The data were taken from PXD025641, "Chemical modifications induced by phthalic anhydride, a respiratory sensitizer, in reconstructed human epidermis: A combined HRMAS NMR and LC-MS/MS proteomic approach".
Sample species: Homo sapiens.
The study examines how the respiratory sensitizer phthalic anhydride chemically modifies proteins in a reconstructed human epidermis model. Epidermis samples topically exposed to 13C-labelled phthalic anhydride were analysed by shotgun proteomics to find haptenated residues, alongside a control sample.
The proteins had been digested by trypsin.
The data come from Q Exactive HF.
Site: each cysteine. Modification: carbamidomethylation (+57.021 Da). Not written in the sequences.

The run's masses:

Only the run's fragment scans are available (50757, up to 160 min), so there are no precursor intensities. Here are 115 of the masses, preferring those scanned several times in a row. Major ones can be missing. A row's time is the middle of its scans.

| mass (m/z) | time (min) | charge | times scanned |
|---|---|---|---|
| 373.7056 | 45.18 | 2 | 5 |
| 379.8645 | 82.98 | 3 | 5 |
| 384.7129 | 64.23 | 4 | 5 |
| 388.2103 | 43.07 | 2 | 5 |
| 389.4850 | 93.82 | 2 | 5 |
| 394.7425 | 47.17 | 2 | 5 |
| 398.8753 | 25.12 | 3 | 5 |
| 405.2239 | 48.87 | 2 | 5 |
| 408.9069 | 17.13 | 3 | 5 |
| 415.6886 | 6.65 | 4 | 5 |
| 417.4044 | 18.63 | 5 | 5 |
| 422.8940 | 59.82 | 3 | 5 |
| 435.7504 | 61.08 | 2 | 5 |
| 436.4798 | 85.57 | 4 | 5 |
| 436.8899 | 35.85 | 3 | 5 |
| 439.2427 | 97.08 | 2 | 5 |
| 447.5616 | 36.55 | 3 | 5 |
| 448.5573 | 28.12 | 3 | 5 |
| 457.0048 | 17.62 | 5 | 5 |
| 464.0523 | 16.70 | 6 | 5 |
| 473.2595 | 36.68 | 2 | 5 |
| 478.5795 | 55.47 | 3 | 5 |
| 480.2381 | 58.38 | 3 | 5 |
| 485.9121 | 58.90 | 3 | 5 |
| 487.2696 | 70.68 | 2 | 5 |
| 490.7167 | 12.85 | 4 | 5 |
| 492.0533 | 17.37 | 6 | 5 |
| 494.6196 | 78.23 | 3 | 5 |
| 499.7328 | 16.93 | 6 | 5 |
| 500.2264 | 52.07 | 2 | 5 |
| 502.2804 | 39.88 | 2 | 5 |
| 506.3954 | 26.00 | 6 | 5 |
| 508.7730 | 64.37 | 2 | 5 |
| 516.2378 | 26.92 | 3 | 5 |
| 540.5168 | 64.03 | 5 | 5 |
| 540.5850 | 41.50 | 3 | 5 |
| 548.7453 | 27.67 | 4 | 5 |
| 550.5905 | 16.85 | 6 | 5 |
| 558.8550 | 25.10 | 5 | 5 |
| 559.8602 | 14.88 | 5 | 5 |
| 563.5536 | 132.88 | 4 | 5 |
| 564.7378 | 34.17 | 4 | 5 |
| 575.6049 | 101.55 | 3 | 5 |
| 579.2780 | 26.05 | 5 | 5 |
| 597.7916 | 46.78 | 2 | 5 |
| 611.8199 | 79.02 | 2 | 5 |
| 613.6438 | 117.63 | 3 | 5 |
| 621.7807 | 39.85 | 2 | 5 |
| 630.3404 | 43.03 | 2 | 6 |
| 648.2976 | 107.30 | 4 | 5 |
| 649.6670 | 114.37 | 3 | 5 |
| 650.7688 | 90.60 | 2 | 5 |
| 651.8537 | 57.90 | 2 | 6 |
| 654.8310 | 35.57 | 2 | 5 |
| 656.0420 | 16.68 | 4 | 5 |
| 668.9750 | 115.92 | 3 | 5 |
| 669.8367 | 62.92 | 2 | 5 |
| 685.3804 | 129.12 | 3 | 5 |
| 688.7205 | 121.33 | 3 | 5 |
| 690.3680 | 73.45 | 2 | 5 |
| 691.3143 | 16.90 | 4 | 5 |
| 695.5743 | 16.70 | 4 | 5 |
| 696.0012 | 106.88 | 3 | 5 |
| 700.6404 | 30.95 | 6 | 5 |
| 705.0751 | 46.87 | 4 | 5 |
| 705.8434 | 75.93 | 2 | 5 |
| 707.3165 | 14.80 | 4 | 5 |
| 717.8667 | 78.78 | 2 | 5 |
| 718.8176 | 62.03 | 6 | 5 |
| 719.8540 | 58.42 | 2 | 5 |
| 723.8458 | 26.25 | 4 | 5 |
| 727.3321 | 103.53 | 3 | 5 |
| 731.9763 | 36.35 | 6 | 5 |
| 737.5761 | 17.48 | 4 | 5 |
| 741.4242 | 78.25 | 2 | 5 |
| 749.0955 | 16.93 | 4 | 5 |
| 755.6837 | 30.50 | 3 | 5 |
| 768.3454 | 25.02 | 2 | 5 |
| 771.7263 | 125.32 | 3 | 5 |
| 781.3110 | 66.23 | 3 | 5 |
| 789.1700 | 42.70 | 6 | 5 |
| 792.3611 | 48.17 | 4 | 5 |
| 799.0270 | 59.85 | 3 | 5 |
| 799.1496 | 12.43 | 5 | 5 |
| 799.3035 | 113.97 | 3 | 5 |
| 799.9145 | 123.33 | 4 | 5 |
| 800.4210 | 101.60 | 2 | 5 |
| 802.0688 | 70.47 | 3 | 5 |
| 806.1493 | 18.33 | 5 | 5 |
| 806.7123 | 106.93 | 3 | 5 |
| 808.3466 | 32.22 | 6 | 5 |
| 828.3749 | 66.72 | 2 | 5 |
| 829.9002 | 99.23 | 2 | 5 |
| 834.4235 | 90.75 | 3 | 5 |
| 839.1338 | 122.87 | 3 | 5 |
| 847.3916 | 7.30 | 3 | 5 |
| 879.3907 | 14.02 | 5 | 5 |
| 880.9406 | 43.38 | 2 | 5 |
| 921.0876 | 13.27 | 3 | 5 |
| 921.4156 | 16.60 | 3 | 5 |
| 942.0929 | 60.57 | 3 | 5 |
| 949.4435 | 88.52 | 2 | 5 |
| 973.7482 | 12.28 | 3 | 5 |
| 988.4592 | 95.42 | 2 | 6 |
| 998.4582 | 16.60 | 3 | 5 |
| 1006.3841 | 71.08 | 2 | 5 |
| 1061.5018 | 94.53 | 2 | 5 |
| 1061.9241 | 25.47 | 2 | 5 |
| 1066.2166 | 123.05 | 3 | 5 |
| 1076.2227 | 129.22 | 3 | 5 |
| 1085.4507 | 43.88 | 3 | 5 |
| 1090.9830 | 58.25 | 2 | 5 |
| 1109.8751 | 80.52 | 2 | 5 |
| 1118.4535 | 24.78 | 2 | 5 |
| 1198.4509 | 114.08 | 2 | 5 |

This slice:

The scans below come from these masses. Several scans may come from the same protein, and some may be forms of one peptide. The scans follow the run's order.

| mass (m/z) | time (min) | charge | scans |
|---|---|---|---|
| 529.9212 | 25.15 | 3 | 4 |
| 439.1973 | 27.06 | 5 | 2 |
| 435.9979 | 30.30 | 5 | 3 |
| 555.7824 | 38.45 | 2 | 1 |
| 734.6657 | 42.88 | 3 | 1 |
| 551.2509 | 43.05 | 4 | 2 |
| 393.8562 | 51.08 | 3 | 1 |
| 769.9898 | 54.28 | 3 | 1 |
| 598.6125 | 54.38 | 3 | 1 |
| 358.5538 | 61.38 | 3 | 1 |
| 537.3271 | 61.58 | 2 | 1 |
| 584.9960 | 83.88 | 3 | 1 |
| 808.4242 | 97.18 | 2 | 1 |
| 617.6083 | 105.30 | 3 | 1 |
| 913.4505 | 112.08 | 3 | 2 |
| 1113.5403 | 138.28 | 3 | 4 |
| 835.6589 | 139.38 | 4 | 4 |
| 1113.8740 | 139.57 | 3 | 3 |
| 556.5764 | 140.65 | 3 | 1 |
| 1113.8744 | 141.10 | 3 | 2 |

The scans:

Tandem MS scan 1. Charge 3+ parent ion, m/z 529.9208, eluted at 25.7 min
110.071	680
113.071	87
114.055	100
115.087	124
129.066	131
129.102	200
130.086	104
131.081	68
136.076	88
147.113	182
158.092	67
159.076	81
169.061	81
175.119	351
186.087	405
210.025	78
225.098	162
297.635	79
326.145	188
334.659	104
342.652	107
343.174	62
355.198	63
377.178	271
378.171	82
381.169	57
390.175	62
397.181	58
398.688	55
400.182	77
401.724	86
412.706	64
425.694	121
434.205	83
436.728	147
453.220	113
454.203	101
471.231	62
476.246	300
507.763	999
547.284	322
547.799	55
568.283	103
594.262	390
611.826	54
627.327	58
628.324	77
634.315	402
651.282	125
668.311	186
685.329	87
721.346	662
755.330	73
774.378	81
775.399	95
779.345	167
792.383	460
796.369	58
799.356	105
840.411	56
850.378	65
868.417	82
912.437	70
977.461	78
What each peak is: y1 +R 175.119, y5 668.311, y5++ 334.659, y6 +M 799.356, y6++ 400.182, y7 +I 912.437, b4 476.246, b5 +A 547.284, y1-NH3 158.092, y5-NH3 651.282, y5-NH3++ 326.145, immonium Y 136.076
Sequence: FQLSAEIMDYQSR
Posterior probability: 0.95

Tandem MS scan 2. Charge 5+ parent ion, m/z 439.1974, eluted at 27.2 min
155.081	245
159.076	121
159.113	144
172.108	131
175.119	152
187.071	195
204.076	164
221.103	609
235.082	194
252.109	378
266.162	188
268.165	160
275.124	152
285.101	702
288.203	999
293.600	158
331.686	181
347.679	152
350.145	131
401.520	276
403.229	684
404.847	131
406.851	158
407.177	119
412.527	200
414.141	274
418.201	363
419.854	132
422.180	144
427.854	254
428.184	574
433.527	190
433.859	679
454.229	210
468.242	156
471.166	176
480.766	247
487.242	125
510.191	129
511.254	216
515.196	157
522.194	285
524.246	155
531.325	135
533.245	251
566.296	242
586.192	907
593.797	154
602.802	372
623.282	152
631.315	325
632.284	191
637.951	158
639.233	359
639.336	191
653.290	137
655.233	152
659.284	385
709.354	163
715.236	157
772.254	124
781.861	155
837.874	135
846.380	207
What each peak is: b2 +M[Oxidation]H 285.101, b3 +E 414.141, b4 +G 471.166, b5 +D 586.192, b5++ 293.600, b6 +E 715.236, b7 +G 772.254, b19+++ 659.284, y8-H2O 709.354, b2-CH4SO 221.103, b3-CH4SO 350.145, b5-CH4SO 522.194
Sequence: M[Oxidation]HEGDEGPGHHHKPGLGEGTP
Posterior probability: 0.90
Further peaks fit a co-eluting peptide: NHEEEM[Oxidation]KDLR/3 at m/z 439.54, with y1 175.119, b2 252.109, y2 288.203, y3 403.229, b4 510.191, y4 531.325, b5 639.233

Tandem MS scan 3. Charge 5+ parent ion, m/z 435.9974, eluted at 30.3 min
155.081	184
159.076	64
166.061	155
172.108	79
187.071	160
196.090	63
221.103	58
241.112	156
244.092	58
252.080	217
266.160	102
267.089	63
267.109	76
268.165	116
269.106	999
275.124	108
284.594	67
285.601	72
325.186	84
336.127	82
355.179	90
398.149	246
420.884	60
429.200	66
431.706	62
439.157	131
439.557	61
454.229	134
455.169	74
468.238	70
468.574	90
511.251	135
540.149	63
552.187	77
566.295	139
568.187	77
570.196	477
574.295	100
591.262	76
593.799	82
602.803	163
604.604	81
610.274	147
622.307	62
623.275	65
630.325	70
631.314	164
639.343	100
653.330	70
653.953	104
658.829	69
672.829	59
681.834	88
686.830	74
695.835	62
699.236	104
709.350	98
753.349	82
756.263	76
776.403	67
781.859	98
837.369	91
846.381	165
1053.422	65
Relative to scan 2, this peptide measures about 16.00 Da lighter. Moved by the same mass, divided by the ion's charge: that scan's b2 to 269.106, b3 to 398.149, b4 to 455.169, b5 to 570.196, b5++ to 285.601.
What each peak is: b2 +MH 269.106, b3 +E 398.149, b4 +G 455.169, b5 +D 570.196, b5++ 285.601, b6 +E 699.236, b7 +G 756.263, b19+++ 653.953, y8-H2O 709.350, y13-H2O++ 653.330, b5-H2O 552.187, a2 241.112, internal-GEG 244.092, internal-PGL 268.165, internal-PGLG 325.186, internal-PGHH 429.200, internal-HEGD 439.157, internal-PGLGE 454.229, internal-PGLGEG 511.251
Sequence: MHEGDEGPGHHHKPGLGEGTP
Posterior probability: 0.90

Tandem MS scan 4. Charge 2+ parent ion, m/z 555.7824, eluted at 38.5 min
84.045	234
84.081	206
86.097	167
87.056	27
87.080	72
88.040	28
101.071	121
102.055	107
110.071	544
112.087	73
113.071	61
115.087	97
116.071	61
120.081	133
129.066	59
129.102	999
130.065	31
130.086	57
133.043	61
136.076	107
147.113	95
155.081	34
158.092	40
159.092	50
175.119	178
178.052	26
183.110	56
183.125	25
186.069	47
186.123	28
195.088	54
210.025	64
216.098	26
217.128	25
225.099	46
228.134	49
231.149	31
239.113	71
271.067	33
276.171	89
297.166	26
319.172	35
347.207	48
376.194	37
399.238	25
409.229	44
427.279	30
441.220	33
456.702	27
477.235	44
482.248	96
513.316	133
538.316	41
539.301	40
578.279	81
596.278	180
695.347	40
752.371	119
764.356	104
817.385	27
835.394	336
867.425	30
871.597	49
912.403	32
What each peak is: y1 +K 147.113, y4 +NSE 477.235, y5 +T 578.279, y6 +W 764.356, y8++ +KA 482.248, b2 +FK 276.171, b3 +A 347.207, y1-H2O 129.102, y1-NH3 130.086, immonium E-H2O 84.045, immonium K-NH3 84.081, immonium N 87.056, immonium E 102.055, immonium F 120.081, immonium W 159.092
Sequence: FKAWTNSEK
Posterior probability: 0.99

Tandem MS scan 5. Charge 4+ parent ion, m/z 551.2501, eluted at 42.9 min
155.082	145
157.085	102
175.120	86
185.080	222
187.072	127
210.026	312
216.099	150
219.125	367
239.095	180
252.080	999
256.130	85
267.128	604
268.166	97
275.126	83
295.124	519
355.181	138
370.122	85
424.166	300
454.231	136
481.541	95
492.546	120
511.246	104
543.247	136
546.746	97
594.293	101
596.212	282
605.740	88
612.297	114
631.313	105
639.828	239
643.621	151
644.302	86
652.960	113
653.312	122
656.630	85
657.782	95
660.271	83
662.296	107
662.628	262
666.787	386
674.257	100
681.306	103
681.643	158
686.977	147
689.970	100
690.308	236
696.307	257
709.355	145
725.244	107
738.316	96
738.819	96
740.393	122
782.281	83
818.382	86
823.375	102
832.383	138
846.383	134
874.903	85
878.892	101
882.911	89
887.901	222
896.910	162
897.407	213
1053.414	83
Against scan 3, the neutral mass is about 26.02 Da heavier. Moved by the same mass, divided by the ion's charge: scan 3's b2 to 295.124, b3 to 424.166, b5 to 596.212, b7 to 782.281, b19+++ to 662.628.
What each peak is: b2 +[Delta:H(2)C(2)]-MH 295.124, b3 +E 424.166, b5 +GD 596.212, b7 +EG 782.281, b11++ 605.740, b13++ +HK 738.316, b13+++ 492.546, b18+++ 643.621, b19+++ +G 662.628, b20+++ +T 696.307, y3-H2O 256.130, y7-H2O 612.297, y8-H2O 709.355, a2 267.128, parent-H2O++++ 546.746, internal-PGL 268.166, internal-PGLGE 454.231, b13++ isotope 738.819
Sequence: [Delta:H(2)C(2)]-MHEGDEGPGHHHKPGLGEGTP
Posterior probability: 0.85

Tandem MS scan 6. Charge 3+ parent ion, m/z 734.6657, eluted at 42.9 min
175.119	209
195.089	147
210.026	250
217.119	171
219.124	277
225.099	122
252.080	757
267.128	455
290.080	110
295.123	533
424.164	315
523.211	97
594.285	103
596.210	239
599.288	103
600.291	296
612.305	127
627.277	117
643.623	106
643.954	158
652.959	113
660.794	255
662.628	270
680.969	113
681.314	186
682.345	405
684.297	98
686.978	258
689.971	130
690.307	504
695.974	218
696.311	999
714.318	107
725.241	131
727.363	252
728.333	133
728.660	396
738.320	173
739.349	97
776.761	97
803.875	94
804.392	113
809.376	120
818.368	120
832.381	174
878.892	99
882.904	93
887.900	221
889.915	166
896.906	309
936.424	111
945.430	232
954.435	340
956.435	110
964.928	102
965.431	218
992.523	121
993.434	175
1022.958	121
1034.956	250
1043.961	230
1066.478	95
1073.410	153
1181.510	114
Same neutral mass as scan 5, at another charge and at about the same time. Recurring here: scan 5's b2, b3, b5 and b13++.
What each peak is: y2 +TP 217.119, y8 727.363, y10 +HK 992.523, y18++ 889.915, y19++ +E 954.435, y20++ +H 1022.958, b2 +[Delta:H(2)C(2)]-MH 295.123, b3 +E 424.164, b5 +GD 596.210, b10 1073.410, b13++ +HHK 738.320, b18++ 964.928, b19++ +G 993.434, b20++ +T 1043.961, y7-H2O 612.305, y19-H2O++ 945.430, b20-H2O++ 1034.956, a2 267.128, parent-H2O+++ 728.660, b18++ isotope 965.431
Sequence: [Delta:H(2)C(2)]-MHEGDEGPGHHHKPGLGEGTP
Posterior probability: 0.80

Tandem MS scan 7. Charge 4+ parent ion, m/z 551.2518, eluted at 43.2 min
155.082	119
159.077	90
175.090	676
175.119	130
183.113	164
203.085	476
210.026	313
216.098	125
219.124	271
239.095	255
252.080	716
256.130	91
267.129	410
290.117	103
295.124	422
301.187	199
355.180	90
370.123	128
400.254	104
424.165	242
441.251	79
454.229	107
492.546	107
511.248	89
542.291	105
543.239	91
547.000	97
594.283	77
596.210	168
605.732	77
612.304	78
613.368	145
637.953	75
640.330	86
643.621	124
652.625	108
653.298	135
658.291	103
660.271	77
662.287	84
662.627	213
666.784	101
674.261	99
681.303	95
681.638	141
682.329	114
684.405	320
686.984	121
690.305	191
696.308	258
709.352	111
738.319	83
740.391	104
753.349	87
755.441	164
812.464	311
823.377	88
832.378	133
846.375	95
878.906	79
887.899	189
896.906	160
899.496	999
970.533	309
What each peak is: b2 +[Delta:H(2)C(2)]-MH 295.124, b3 +E 424.165, b5 +GD 596.210, b11++ 605.732, b12++ +H 674.261, b13++ +K 738.319, b13+++ 492.546, b18+++ 643.621, b19+++ +G 662.627, b20+++ +T 696.308, y3-H2O 256.130, y7-H2O 612.304, y8-H2O 709.352, a2 267.129, parent-NH3++++ 547.000, internal-PGLGE 454.229, internal-PGLGEG 511.248
Sequence: [Delta:H(2)C(2)]-MHEGDEGPGHHHKPGLGEGTP
Posterior probability: 0.40

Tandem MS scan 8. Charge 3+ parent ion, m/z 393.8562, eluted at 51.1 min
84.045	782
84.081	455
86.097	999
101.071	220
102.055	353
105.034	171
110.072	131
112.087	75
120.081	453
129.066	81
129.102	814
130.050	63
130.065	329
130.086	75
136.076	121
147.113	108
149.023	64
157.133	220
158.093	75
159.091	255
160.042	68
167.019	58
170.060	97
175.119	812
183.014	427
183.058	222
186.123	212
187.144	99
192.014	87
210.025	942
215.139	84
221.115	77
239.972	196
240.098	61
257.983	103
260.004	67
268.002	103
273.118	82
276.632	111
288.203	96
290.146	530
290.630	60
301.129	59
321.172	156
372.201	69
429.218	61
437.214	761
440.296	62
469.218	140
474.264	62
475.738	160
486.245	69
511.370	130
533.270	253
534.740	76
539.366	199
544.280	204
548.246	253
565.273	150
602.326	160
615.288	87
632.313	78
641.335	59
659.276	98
What each peak is: y1 +R 175.119, y2 +D 290.146, y3 +F 437.214, y4 +Q 565.273, b2 +GK 186.123, b3 +W 372.201, b4 +N 486.245, b5 +E 615.288, y1-NH3 158.093, y2-NH3 273.118, y4-NH3 548.246, b4-NH3 469.218, immonium E-H2O 84.045, immonium K-NH3 84.081, immonium Q 101.071, immonium E 102.055, immonium R-NH3 112.087, immonium F 120.081, immonium W 159.091
Sequence: GKWNEQFDR
Posterior probability: 0.99

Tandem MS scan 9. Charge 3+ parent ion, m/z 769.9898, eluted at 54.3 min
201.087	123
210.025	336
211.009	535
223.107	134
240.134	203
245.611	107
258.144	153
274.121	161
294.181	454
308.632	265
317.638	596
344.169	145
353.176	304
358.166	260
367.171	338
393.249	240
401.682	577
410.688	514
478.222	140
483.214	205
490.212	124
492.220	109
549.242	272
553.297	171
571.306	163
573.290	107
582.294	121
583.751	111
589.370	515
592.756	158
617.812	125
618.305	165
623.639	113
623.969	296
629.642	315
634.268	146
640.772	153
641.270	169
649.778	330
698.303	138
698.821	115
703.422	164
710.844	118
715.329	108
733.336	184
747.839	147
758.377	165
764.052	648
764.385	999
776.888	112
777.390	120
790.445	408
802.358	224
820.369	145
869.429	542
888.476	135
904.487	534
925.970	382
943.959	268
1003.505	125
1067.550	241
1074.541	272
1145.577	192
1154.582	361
What each peak is: none
Sequence: unknown
Part of the spectrum fits: EAEKLGQGVNHAADQAGKEVEK/3 at m/z 770.05, with b2 201.087, b5 571.306, y8 888.476, y9 1003.505, y10 1074.541, y11 1145.577

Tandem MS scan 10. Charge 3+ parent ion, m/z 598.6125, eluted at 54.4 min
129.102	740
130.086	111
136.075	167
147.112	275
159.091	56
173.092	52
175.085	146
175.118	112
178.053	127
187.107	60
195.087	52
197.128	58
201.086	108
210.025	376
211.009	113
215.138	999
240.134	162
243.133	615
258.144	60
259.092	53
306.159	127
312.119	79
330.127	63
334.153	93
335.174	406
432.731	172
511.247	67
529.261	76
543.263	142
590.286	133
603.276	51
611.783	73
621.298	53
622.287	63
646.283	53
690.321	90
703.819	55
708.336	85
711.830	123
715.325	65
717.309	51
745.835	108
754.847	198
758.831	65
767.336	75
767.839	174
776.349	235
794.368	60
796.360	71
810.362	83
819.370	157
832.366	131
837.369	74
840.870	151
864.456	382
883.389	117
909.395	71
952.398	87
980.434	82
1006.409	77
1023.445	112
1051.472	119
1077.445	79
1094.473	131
What each peak is: y1 +K 147.112, y3 +GM 335.174, y5 +ER[Deamidated] 621.298, y6 +S 708.336, y7 +E 837.369, y8 +D 952.398, y9 +A 1023.445, y10 +A 1094.473, y11++ +K 611.783, y13++ +AE 711.830, y14++ +E 776.349, y15++ +E 840.870, b2 +LE 243.133, b14++ 758.831, y1-H2O 129.102, y1-NH3 130.086, y6-H2O 690.321, y7-H2O 819.370, y9-NH3 1006.409, y10-NH3 1077.445, y11-NH3++ 603.276, y14-H2O++ 767.336, y14-NH3++ 767.839, y15-NH3++ 832.366, a2 215.138, internal-EA-CO 173.092, internal-EA 201.086, internal-EK-H2O 240.134, internal-EK 258.144, internal-EE 259.092, internal-EEA-H2O 312.119, internal-EEA 330.127
Sequence: LEEAEKAADESER[Deamidated]GMK
Posterior probability: 0.85

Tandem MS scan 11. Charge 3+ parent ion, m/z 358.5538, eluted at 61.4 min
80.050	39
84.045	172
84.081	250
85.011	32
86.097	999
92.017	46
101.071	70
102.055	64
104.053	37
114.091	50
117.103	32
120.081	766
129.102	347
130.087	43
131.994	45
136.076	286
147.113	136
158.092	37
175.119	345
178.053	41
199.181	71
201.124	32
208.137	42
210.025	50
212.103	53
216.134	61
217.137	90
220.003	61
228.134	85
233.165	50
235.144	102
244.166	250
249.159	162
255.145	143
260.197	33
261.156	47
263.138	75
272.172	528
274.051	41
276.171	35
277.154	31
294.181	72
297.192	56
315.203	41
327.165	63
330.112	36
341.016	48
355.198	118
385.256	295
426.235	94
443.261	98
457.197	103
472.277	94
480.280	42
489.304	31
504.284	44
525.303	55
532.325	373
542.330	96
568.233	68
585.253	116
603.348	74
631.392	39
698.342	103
What each peak is: y1 +R 175.119, y2 +P 272.172, y3 +L 385.256, y4 +F 532.325, y5 +V 631.392, b2 +SK 216.134, b3 +V 315.203, b4 +Q 443.261, b5 +V 542.330, y1-NH3 158.092, y2-NH3 255.145, b3-H2O 297.192, b4-NH3 426.235, b5-NH3 525.303, internal-VQ 228.134, immonium Q-NH3 84.045, immonium K-NH3 84.081, immonium L/I 86.097, immonium Q 101.071, immonium F 120.081
Sequence: SKVQVFLPR
Posterior probability: 0.99

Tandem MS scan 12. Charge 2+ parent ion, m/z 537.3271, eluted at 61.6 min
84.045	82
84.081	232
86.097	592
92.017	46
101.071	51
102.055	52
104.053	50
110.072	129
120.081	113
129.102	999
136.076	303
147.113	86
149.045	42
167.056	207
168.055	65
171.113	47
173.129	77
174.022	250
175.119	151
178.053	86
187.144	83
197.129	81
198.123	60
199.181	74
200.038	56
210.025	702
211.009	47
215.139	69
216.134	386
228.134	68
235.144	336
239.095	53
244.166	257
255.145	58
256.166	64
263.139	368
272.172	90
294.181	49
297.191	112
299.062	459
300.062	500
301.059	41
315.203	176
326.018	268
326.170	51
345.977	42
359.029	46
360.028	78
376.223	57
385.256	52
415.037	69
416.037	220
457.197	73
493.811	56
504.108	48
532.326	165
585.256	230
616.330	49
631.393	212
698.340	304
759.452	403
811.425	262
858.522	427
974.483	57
Same neutral mass as scan 11, in a different charge state and at about the same time. The peaks in common include scan 11's b2, b3, y1, y2, y3, y4 and y5.
What each peak is: y1 +R 175.119, y2 +P 272.172, y3 +L 385.256, y4 +F 532.326, y5 +V 631.393, y6 +Q 759.452, y7 +V 858.522, y8++ +K 493.811, b2 +SK 216.134, b3 +V 315.203, y2-NH3 255.145, b2-H2O 198.123, b3-H2O 297.191, immonium Q-NH3 84.045, immonium K-NH3 84.081, immonium L/I 86.097, immonium Q 101.071, immonium F 120.081
Sequence: SKVQVFLPR
Posterior probability: 0.99

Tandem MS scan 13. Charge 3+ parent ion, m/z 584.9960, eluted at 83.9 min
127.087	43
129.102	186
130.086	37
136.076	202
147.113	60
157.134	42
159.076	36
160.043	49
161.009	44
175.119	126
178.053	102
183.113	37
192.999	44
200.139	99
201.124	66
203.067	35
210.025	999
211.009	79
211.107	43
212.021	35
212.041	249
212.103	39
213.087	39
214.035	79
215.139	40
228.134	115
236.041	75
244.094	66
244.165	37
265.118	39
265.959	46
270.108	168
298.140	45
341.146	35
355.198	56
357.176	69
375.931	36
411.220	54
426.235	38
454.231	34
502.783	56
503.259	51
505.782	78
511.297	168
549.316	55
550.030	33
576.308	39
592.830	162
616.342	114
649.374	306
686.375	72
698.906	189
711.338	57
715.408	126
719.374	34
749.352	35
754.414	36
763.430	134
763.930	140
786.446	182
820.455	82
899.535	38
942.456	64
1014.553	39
What each peak is: y1 +R 175.119, y9++ 511.297, y10++ +Y 592.830, y11++ +L 649.374, y12++ +V 698.906, y13++ +E 763.430, y14++ +N 820.455, b2 +LN 228.134, b3 +E 357.176, b13++ 754.414, y9-NH3++ 502.783, b2-NH3 211.107, a2 200.139, immonium Y 136.076, y13++ isotope 763.930
Sequence: LNEVLYPPLRPSQAR
Posterior probability: 0.98

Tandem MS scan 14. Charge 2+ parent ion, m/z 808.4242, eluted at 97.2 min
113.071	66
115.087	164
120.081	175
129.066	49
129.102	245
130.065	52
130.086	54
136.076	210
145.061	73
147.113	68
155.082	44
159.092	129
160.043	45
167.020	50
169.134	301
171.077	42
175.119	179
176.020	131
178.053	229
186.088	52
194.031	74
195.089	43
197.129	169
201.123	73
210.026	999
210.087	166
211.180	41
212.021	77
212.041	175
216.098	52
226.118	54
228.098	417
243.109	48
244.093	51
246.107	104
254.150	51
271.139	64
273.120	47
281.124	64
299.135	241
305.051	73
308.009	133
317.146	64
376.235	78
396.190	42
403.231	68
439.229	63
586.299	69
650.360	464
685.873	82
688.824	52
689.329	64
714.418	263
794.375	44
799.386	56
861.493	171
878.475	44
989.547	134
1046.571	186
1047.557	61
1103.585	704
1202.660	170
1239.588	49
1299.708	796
What each peak is: y1 +R 175.119, y3 +VE 403.231, y6 +PTI 714.418, y7 +F 861.493, y9 +GA 989.547, y10 +G 1046.571, y11 +G 1103.585, y12 +V 1202.660, y13 +P 1299.708, y13++ 650.360, y14++ +A 685.873, b2 +GS 145.061, b3 +T 246.107, b4 +A 317.146, b3-H2O 228.098, b4-H2O 299.135, b5-H2O 396.190, internal-GA 129.066, internal-PV-CO 169.134, internal-GGA 186.088, internal-PV 197.129, internal-GGGA 243.109, internal-PVG 254.150, internal-VGGG 271.139, internal-PVGGGA 439.229, immonium F 120.081
Sequence: GSTAPVGGGAFPTIVER
Posterior probability: 0.99

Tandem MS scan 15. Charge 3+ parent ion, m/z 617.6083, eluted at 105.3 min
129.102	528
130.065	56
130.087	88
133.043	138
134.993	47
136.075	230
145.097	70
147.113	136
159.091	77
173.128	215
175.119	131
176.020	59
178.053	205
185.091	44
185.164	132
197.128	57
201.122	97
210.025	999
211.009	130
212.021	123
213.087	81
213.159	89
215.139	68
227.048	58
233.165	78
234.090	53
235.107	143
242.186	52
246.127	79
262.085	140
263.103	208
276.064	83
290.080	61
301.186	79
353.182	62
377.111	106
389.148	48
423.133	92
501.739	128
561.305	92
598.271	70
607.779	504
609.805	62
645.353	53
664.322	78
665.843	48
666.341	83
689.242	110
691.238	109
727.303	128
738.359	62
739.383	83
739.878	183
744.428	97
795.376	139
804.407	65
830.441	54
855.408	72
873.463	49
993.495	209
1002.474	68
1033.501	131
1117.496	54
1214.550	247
What each peak is: y1 +K 147.113, y4 +YCQ 598.271, y5 +E 727.303, y6 +K 855.408, y7 +F 1002.474, y7++ 501.739, y8 +D 1117.496, y9 +P 1214.550, y9++ 607.779, y10++ +L 664.322, y12++ +DF 795.376, b2 +TC 262.085, b3 +D 377.111, y1-H2O 129.102, y1-NH3 130.087, a2 234.090, internal-CDF 423.133, immonium C(cam) 133.043, immonium Y 136.075
Sequence: TCDFLPDFKEYCQK
Posterior probability: 0.99

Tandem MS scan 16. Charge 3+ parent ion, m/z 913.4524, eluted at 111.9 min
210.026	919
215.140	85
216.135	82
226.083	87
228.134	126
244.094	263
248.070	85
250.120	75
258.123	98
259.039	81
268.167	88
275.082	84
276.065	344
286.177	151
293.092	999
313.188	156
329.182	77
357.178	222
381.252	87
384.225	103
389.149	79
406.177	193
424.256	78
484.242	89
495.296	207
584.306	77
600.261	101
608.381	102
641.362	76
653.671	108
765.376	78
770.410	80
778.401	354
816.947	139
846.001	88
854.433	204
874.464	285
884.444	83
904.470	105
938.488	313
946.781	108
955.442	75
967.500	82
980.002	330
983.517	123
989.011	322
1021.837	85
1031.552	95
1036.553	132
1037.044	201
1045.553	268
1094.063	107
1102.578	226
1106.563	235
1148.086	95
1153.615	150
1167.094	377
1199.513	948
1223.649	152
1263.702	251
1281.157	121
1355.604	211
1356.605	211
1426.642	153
What each peak is: y2 +NC 293.092, y3 +L 406.177, b3 +LAQ 313.188, b4 +A 384.225, b6 +KE 641.362, b7 +E 770.410, b8 +N 884.444, b9 +V 983.517, b11 +GL 1153.615, b15++ 816.947, b16++ +D 874.464, b17++ +Q 938.488, b18++ +T 989.011, b19++ +L 1045.553, b20++ +N 1102.578, b21++ +E 1167.094, b22++ +L 1223.649, y2-H2O 275.082, y2-NH3 276.065, y3-NH3 389.149, b5-NH3 495.296, b18-H2O++ 980.002, b19-H2O++ 1036.553, b19-NH3++ 1037.044, b20-NH3++ 1094.063, internal-TL 215.140, internal-EN-H2O 226.083, internal-LN 228.134, internal-EN 244.094, internal-AKE 329.182, internal-LDQ 357.178
Sequence: LAQAKEENVGLHQTLDQTLNELNC
Posterior probability: 0.99

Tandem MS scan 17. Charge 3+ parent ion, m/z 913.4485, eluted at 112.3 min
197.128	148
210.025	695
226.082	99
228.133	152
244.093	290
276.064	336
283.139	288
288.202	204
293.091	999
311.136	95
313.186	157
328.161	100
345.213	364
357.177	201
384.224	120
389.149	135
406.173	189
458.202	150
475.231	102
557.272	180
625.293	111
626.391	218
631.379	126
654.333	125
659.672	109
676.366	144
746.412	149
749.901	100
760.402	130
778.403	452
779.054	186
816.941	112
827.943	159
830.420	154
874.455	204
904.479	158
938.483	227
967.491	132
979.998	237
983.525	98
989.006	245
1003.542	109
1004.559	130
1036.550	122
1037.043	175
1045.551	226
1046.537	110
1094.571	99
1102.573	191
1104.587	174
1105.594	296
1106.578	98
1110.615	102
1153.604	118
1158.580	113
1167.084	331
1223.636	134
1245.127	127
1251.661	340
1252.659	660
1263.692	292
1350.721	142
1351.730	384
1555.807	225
Same precursor as scan 16 and at about the same time. Recurring here: that scan's b17++, b18++, b19++, b20++, b21++, b22++, y2 and y3.
What each peak is: y2 +NC 293.091, y3 +L 406.173, b3 +LAQ 313.186, b4 +A 384.224, b9 983.525, b14++ 760.402, b15++ +L 816.941, b16++ +D 874.455, b17++ +Q 938.483, b18++ +T 989.006, b19++ +L 1045.551, b20++ +N 1102.573, b21++ +E 1167.084, b22++ +L 1223.636, y2-NH3 276.064, y3-NH3 389.149, b18-H2O++ 979.998, b19-H2O++ 1036.550, b19-NH3++ 1037.043, b21-NH3++ 1158.580, internal-LDQ 357.177
Sequence: LAQAKEENVGLHQTLDQTLNELNC
Posterior probability: 0.99

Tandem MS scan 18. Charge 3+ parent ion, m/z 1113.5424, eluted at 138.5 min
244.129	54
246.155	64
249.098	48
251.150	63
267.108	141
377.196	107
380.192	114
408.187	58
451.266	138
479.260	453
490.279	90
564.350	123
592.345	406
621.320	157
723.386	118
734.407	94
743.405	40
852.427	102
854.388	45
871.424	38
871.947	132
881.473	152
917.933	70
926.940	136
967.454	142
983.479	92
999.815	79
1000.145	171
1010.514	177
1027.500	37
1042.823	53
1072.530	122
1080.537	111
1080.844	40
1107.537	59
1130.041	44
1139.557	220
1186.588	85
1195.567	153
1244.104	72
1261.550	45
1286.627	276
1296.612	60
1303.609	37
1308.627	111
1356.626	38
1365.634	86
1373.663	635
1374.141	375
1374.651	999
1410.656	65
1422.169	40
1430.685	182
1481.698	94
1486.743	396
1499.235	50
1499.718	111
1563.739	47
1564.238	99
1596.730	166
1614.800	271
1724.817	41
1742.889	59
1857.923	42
What each peak is: y2 +AR 246.155, y3 +M 377.196, y4 +L 490.279, y5 +M 621.320, y6 +I 734.407, y7 +F 881.473, y8 +E 1010.514, y9 +E 1139.557, y10 +F 1286.627, y11 +S 1373.663, y12 +L 1486.743, y13 +Q 1614.800, y14 +K 1742.889, y14++ 871.947, y15 +D 1857.923, y18++ +TNA 1072.530, y19++ +D 1130.041, y20++ +L 1186.588, y21++ +D 1244.104, y22++ +E 1308.627, y23++ +M 1374.141, y24++ +I 1430.685, y25+++ +H 999.815, y26++ +E 1563.739, y26+++ 1042.823, b4 479.260, b5 +I 592.345, b6 +M 723.386, b7 +E 852.427, b8 +D 967.454, b9 +L 1080.537, b10 +D 1195.567, b11 +T 1296.612, b12 +N 1410.656, b13 +A 1481.698, b14 +D 1596.730, b15 +K 1724.817, b16++ +Q 926.940, b17++ +L 983.479, y11-NH3 1356.626, y23-NH3++ 1365.634, y24-NH3++ 1422.169, b16-H2O++ 917.933, a4 451.266, a5 564.350, parent-H2O+++ 1107.537, internal-DK 244.129, internal-EH-H2O 249.098, internal-HI 251.150, internal-EH 267.108, internal-IEH 380.192, y25+++ isotope 1000.145, y23++ isotope 1374.651, y26++ isotope 1564.238
Sequence: VIEHIMEDLDTNADKQLSFEEFIMLMAR
Posterior probability: 0.99

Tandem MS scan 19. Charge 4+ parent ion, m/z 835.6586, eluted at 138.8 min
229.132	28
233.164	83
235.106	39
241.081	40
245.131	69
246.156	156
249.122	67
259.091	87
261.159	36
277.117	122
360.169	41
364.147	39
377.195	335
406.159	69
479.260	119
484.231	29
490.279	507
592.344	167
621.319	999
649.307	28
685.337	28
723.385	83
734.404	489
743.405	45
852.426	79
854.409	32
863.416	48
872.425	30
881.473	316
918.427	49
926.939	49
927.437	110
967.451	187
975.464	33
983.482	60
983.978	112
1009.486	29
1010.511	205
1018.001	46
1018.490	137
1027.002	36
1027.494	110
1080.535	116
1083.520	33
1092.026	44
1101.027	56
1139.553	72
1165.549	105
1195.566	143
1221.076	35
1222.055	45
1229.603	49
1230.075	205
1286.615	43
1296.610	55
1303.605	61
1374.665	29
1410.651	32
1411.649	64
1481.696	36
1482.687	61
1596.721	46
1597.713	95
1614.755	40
What each peak is: y2 +AR 246.156, y3 +M 377.195, y4 +L 490.279, y5 +M 621.319, y6 +I 734.404, y7 +F 881.473, y8 +E 1010.511, y9 +E 1139.553, y10 +F 1286.615, b4 479.260, b5 +I 592.344, b6 +M 723.385, b7 +E 852.426, b8 +D 967.451, b8++ 484.231, b9 +L 1080.535, b10 +D 1195.566, b11 +T 1296.610, b12 +N 1410.651, b13 +A 1481.696, b14 +D 1596.721, b16++ +KQ[Deamidated] 927.437, b17++ +L 983.978, b18++ +S 1027.494, b18+++ 685.337, b19++ +F 1101.027, b20++ +E 1165.549, b21++ +E 1230.075, b22++ +F 1303.605, y2-NH3 229.132, y3-NH3 360.169, b15-NH3++ 854.409, b16-H2O++ 918.427, b17-NH3++ 975.464, b18-H2O++ 1018.490, b19-H2O++ 1092.026, b21-H2O++ 1221.076, internal-FI-CO 233.164, internal-SF 235.106, internal-EE-H2O 241.081, internal-IM 245.131, internal-FE-CO 249.122, internal-EE 259.091, internal-FI 261.159, internal-FE 277.117, internal-SFE 364.147, internal-FEE 406.159, b13 isotope 1482.687
Sequence: VIEHIMEDLDTNADKQ[Deamidated]LSFEEFIMLMAR
Posterior probability: 0.30
Close rivals: VIEHIMEDLDTN[Deamidated]ADKQLSFEEFIMLMAR 0.30; VIEHIMEDLDTNADKQLSFEEFIMLMAR with an M+1 precursor 0.15

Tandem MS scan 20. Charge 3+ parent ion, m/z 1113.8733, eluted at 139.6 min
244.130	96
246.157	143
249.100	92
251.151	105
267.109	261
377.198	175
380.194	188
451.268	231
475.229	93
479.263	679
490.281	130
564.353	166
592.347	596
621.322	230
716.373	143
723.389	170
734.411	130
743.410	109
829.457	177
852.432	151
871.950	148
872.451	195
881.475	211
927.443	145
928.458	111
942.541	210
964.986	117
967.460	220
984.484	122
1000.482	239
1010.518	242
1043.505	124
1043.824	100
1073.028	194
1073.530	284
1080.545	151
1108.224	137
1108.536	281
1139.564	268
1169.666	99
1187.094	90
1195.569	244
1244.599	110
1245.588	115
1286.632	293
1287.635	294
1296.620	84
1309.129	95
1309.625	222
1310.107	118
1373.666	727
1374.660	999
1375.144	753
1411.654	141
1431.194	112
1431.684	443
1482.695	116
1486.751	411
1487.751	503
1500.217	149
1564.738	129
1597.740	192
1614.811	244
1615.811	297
Relative to scan 18, the neutral mass is about 0.99 Da heavier. Recurring here: scan 18's y7, y8, y9, y10, y11, y12, y13 and y14++. Shifted by that mass, divided by the ion's charge: scan 18's b12 to 1411.654, b13 to 1482.695, b16++ to 927.443, y18++ to 1073.028, y20++ to 1187.094.
What each peak is: y2 +AR 246.157, y3 +M 377.198, y4 +L 490.281, y5 +M 621.322, y6 +I 734.411, y7 +F 881.475, y8 +E 1010.518, y9 +E 1139.564, y10 +F 1286.632, y11 +S 1373.666, y12 +L 1486.751, y13 +Q 1614.811, y14++ +K 871.950, y16++ +AD 964.986, y18++ +TN[Deamidated] 1073.028, y20++ +LD 1187.094, y21++ +D 1244.599, y22++ +E 1309.129, y24++ +IM 1431.194, b4 479.263, b5 +I 592.347, b6 +M 723.389, b7 +E 852.432, b8 +D 967.460, b9 +L 1080.545, b10 +D 1195.569, b11 +T 1296.620, b12 +N[Deamidated] 1411.654, b13 +A 1482.695, b16++ +DKQ 927.443, b8-H2O++ 475.229, a4 451.268, a5 564.353, internal-DK 244.130, internal-EH-H2O 249.100, internal-HI 251.151, internal-EH 267.109, internal-IEH 380.194, y14++ isotope 872.451, y18++ isotope 1073.530, y10 isotope 1287.635, y22++ isotope 1309.625, y11 isotope 1374.660, y12 isotope 1487.751, y13 isotope 1615.811
Sequence: VIEHIMEDLDTN[Deamidated]ADKQLSFEEFIMLMAR
Posterior probability: 0.99

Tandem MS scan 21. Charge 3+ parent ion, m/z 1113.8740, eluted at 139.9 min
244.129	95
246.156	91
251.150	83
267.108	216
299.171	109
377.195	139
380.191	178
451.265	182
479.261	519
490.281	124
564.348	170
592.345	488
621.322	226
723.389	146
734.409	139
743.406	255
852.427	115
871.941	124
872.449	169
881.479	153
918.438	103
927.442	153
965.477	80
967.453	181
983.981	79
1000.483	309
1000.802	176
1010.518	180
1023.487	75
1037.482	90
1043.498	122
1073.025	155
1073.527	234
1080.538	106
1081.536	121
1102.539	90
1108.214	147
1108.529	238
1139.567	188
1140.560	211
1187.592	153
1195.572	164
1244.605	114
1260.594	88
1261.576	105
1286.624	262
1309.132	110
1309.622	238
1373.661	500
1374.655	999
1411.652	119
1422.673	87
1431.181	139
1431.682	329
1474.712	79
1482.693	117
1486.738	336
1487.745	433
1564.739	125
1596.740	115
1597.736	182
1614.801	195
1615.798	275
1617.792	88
Same precursor as scan 20 and at about the same time. Shared peaks include that scan's y11, y12, y13, y14++, y18++, y21++, y22++ and y24++.
What each peak is: y2 +AR 246.156, y3 +M 377.195, y4 +L 490.281, y5 +M 621.322, y6 +I 734.409, y7 +F 881.479, y8 +E 1010.518, y9 +E 1139.567, y10 +F 1286.624, y11 +S 1373.661, y12 +L 1486.738, y13 +Q 1614.801, y14++ +K 871.941, y18++ 1073.025, y21++ +DLD 1244.605, y22++ +E 1309.132, y23++ +M 1374.655, y24++ +I 1431.181, b4 479.261, b5 +I 592.345, b6 +M 723.389, b7 +E 852.427, b8 +D 967.453, b9 +L 1080.538, b10 +D 1195.572, b12 +TN[Deamidated] 1411.652, b13 +A 1482.693, b14 +D 1597.736, b16++ +KQ 927.442, b17++ +L 983.981, y24-NH3++ 1422.673, b16-H2O++ 918.438, a4 451.265, a5 564.348, parent-NH3+++ 1108.214, internal-DK 244.129, internal-HI 251.150, internal-EH 267.108, internal-IEH 380.191, y14++ isotope 872.449, y18++ isotope 1073.527, b9 isotope 1081.536, y22++ isotope 1309.622, y24++ isotope 1431.682, y12 isotope 1487.745, y13 isotope 1615.798
Sequence: VIEHIMEDLDTN[Deamidated]ADKQLSFEEFIMLMAR
Posterior probability: 0.75
Close rivals: VIEHIMEDLDTNADKQ[Deamidated]LSFEEFIMLMAR 0.25

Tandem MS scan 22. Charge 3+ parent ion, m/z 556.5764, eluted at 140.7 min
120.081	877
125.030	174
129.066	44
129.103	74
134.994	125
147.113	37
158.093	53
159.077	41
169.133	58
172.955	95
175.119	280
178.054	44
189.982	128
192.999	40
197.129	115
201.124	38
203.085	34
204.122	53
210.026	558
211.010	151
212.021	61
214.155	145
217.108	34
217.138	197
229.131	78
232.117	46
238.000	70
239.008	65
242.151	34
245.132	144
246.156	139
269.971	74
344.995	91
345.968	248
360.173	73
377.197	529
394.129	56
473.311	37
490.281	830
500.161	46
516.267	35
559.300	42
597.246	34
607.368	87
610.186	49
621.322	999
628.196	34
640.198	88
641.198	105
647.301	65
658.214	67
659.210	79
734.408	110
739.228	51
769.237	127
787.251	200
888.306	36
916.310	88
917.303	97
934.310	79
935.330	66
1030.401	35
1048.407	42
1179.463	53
Against scan 18, this peptide measures about 1670.90 Da lighter. Recurring here: that scan's y2, y3, y4, y5 and y6.
What each peak is: y1 +R 175.119, y2 +A 246.156, y3 +M 377.197, y4 +L 490.281, y5 +M 621.322, y6 +I 734.408, b2 +QL 242.151, b5 +SFE[Cation:Fe] 658.214, b6 +E 787.251, b7 +F 934.310, y1-NH3 158.093, y2-NH3 229.131, y3-NH3 360.173, b5-H2O 640.198, b6-H2O 769.237, b7-H2O 916.310, b7-NH3 917.303, a2 214.155, internal-LS 201.124, internal-MA 203.085, internal-IM-CO 217.138, internal-IM 245.132, immonium F 120.081
Sequence: QLSFEEFIMLMAR with an iron(III) ion in place of three protons (+52.911 Da) (unlocalised)
Posterior probability: 0.90

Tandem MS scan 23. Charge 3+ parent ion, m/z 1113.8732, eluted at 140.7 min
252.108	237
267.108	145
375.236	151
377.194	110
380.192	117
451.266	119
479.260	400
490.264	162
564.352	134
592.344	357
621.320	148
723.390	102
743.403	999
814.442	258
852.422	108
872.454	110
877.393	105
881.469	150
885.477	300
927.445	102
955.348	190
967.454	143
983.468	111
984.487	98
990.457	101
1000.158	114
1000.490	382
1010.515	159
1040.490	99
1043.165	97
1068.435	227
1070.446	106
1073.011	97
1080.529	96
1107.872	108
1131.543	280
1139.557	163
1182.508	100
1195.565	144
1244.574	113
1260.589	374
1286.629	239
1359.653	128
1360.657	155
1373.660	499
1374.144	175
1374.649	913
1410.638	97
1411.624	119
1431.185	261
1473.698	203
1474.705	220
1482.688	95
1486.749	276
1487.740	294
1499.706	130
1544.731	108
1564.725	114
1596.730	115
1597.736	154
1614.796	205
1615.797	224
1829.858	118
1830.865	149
The same precursor as scan 20. The peaks in common include scan 20's y9, y10, y11, y12, y13, y18++, y21++ and y24++.
What each peak is: y3 +MAR 377.194, y5 +ML 621.320, y7 +FI 881.469, y8 +E 1010.515, y9 +E 1139.557, y10 +F 1286.629, y11 +S 1373.660, y12 +L 1486.749, y13 +Q 1614.796, y18++ 1073.011, y21++ +DLD 1244.574, y23++ +ME 1374.649, y24++ +I 1431.185, y25++ +H 1499.706, b4 479.260, b5 +I 592.344, b6 +M 723.390, b7 +E 852.422, b8 +D 967.454, b9 +L 1080.529, b10 +D 1195.565, b12 +TN[Deamidated] 1411.624, b13 +A 1482.688, b14 +D 1597.736, b16++ +KQ 927.445, b25-NH3++ 1473.698, a4 451.266, a5 564.352, parent-H2O+++ 1107.872, internal-EH 267.108, internal-IEH 380.192, y12 isotope 1487.740, y13 isotope 1615.797
Sequence: VIEHIMEDLDTN[Deamidated]ADKQLSFEEFIMLMAR
Posterior probability: 0.75
Close rivals: VIEHIMEDLDTNADKQ[Deamidated]LSFEEFIMLMAR 0.20

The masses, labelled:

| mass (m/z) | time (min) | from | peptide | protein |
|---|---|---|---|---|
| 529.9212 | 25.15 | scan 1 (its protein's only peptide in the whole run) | FQLSAEIMDYQSR | FYCO1 (rests on one peptide) |
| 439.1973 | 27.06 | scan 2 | M[Oxidation]HEGDEGPGHHHKPGLGEGTP | S100A9 |
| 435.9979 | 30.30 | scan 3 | MHEGDEGPGHHHKPGLGEGTP | S100A9 |
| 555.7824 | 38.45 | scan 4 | FKAWTNSEK | SERPINB8 |
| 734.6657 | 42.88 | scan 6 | [Delta:H(2)C(2)]-MHEGDEGPGHHHKPGLGEGTP (uncertain) | S100A9, if the peptide is right |
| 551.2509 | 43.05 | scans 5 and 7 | [Delta:H(2)C(2)]-MHEGDEGPGHHHKPGLGEGTP | S100A9 |
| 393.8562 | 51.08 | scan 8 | GKWNEQFDR | SERPINB8 |
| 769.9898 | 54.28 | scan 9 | unknown | - |
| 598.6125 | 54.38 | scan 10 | LEEAEKAADESER[Deamidated]GMK | TPM4 (or a close relative) |
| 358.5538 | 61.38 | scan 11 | SKVQVFLPR | SERPINB8 |
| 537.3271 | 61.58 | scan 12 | SKVQVFLPR | SERPINB8 |
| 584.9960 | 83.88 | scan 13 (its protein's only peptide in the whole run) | LNEVLYPPLRPSQAR | PLCB3 (rests on one peptide) |
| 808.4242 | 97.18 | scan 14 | GSTAPVGGGAFPTIVER | PDIA6 |
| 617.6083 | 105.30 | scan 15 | TCDFLPDFKEYCQK | SERPINB8 |
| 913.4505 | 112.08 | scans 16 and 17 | LAQAKEENVGLHQTLDQTLNELNC | TPM4 |
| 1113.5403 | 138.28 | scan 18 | VIEHIMEDLDTNADKQLSFEEFIMLMAR | S100A9 |
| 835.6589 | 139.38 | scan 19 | VIEHIMEDLDTNADKQ[Deamidated]LSFEEFIMLMAR (only a guess) | S100A9, if the peptide is right |
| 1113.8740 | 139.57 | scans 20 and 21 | VIEHIMEDLDTN[Deamidated]ADKQLSFEEFIMLMAR | S100A9 |
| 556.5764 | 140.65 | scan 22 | QLSFEEFIMLMAR plus an iron(III) ion in place of three protons (+52.911 Da), site not determined | S100A9 |
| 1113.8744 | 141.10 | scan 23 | VIEHIMEDLDTN[Deamidated]ADKQLSFEEFIMLMAR (site uncertain) | S100A9 |

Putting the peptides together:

- Scans 2, 3, 5, 18, 20, 21, 22 and 23: 3 peptides of Protein S100-A9 (S100A9, P06702). These scans cover residues 58-85 and 94-114 of its 114 residues. Scans 6, 7 and 19 may belong here too.
- Scans 4, 8, 11, 12 and 15: 4 peptides of Serpin B8 (SERPINB8, P50452). These scans cover residues 97-110, 169-177, 250-258 and 262-270 of its 374 residues.
- Scans 10, 16 and 17: 2 peptides of Tropomyosin alpha-4 chain (TPM4, P67936). These scans cover residues 77-92 and 224-247 of its 248 residues. 1 of the peptides could also come from a close relative.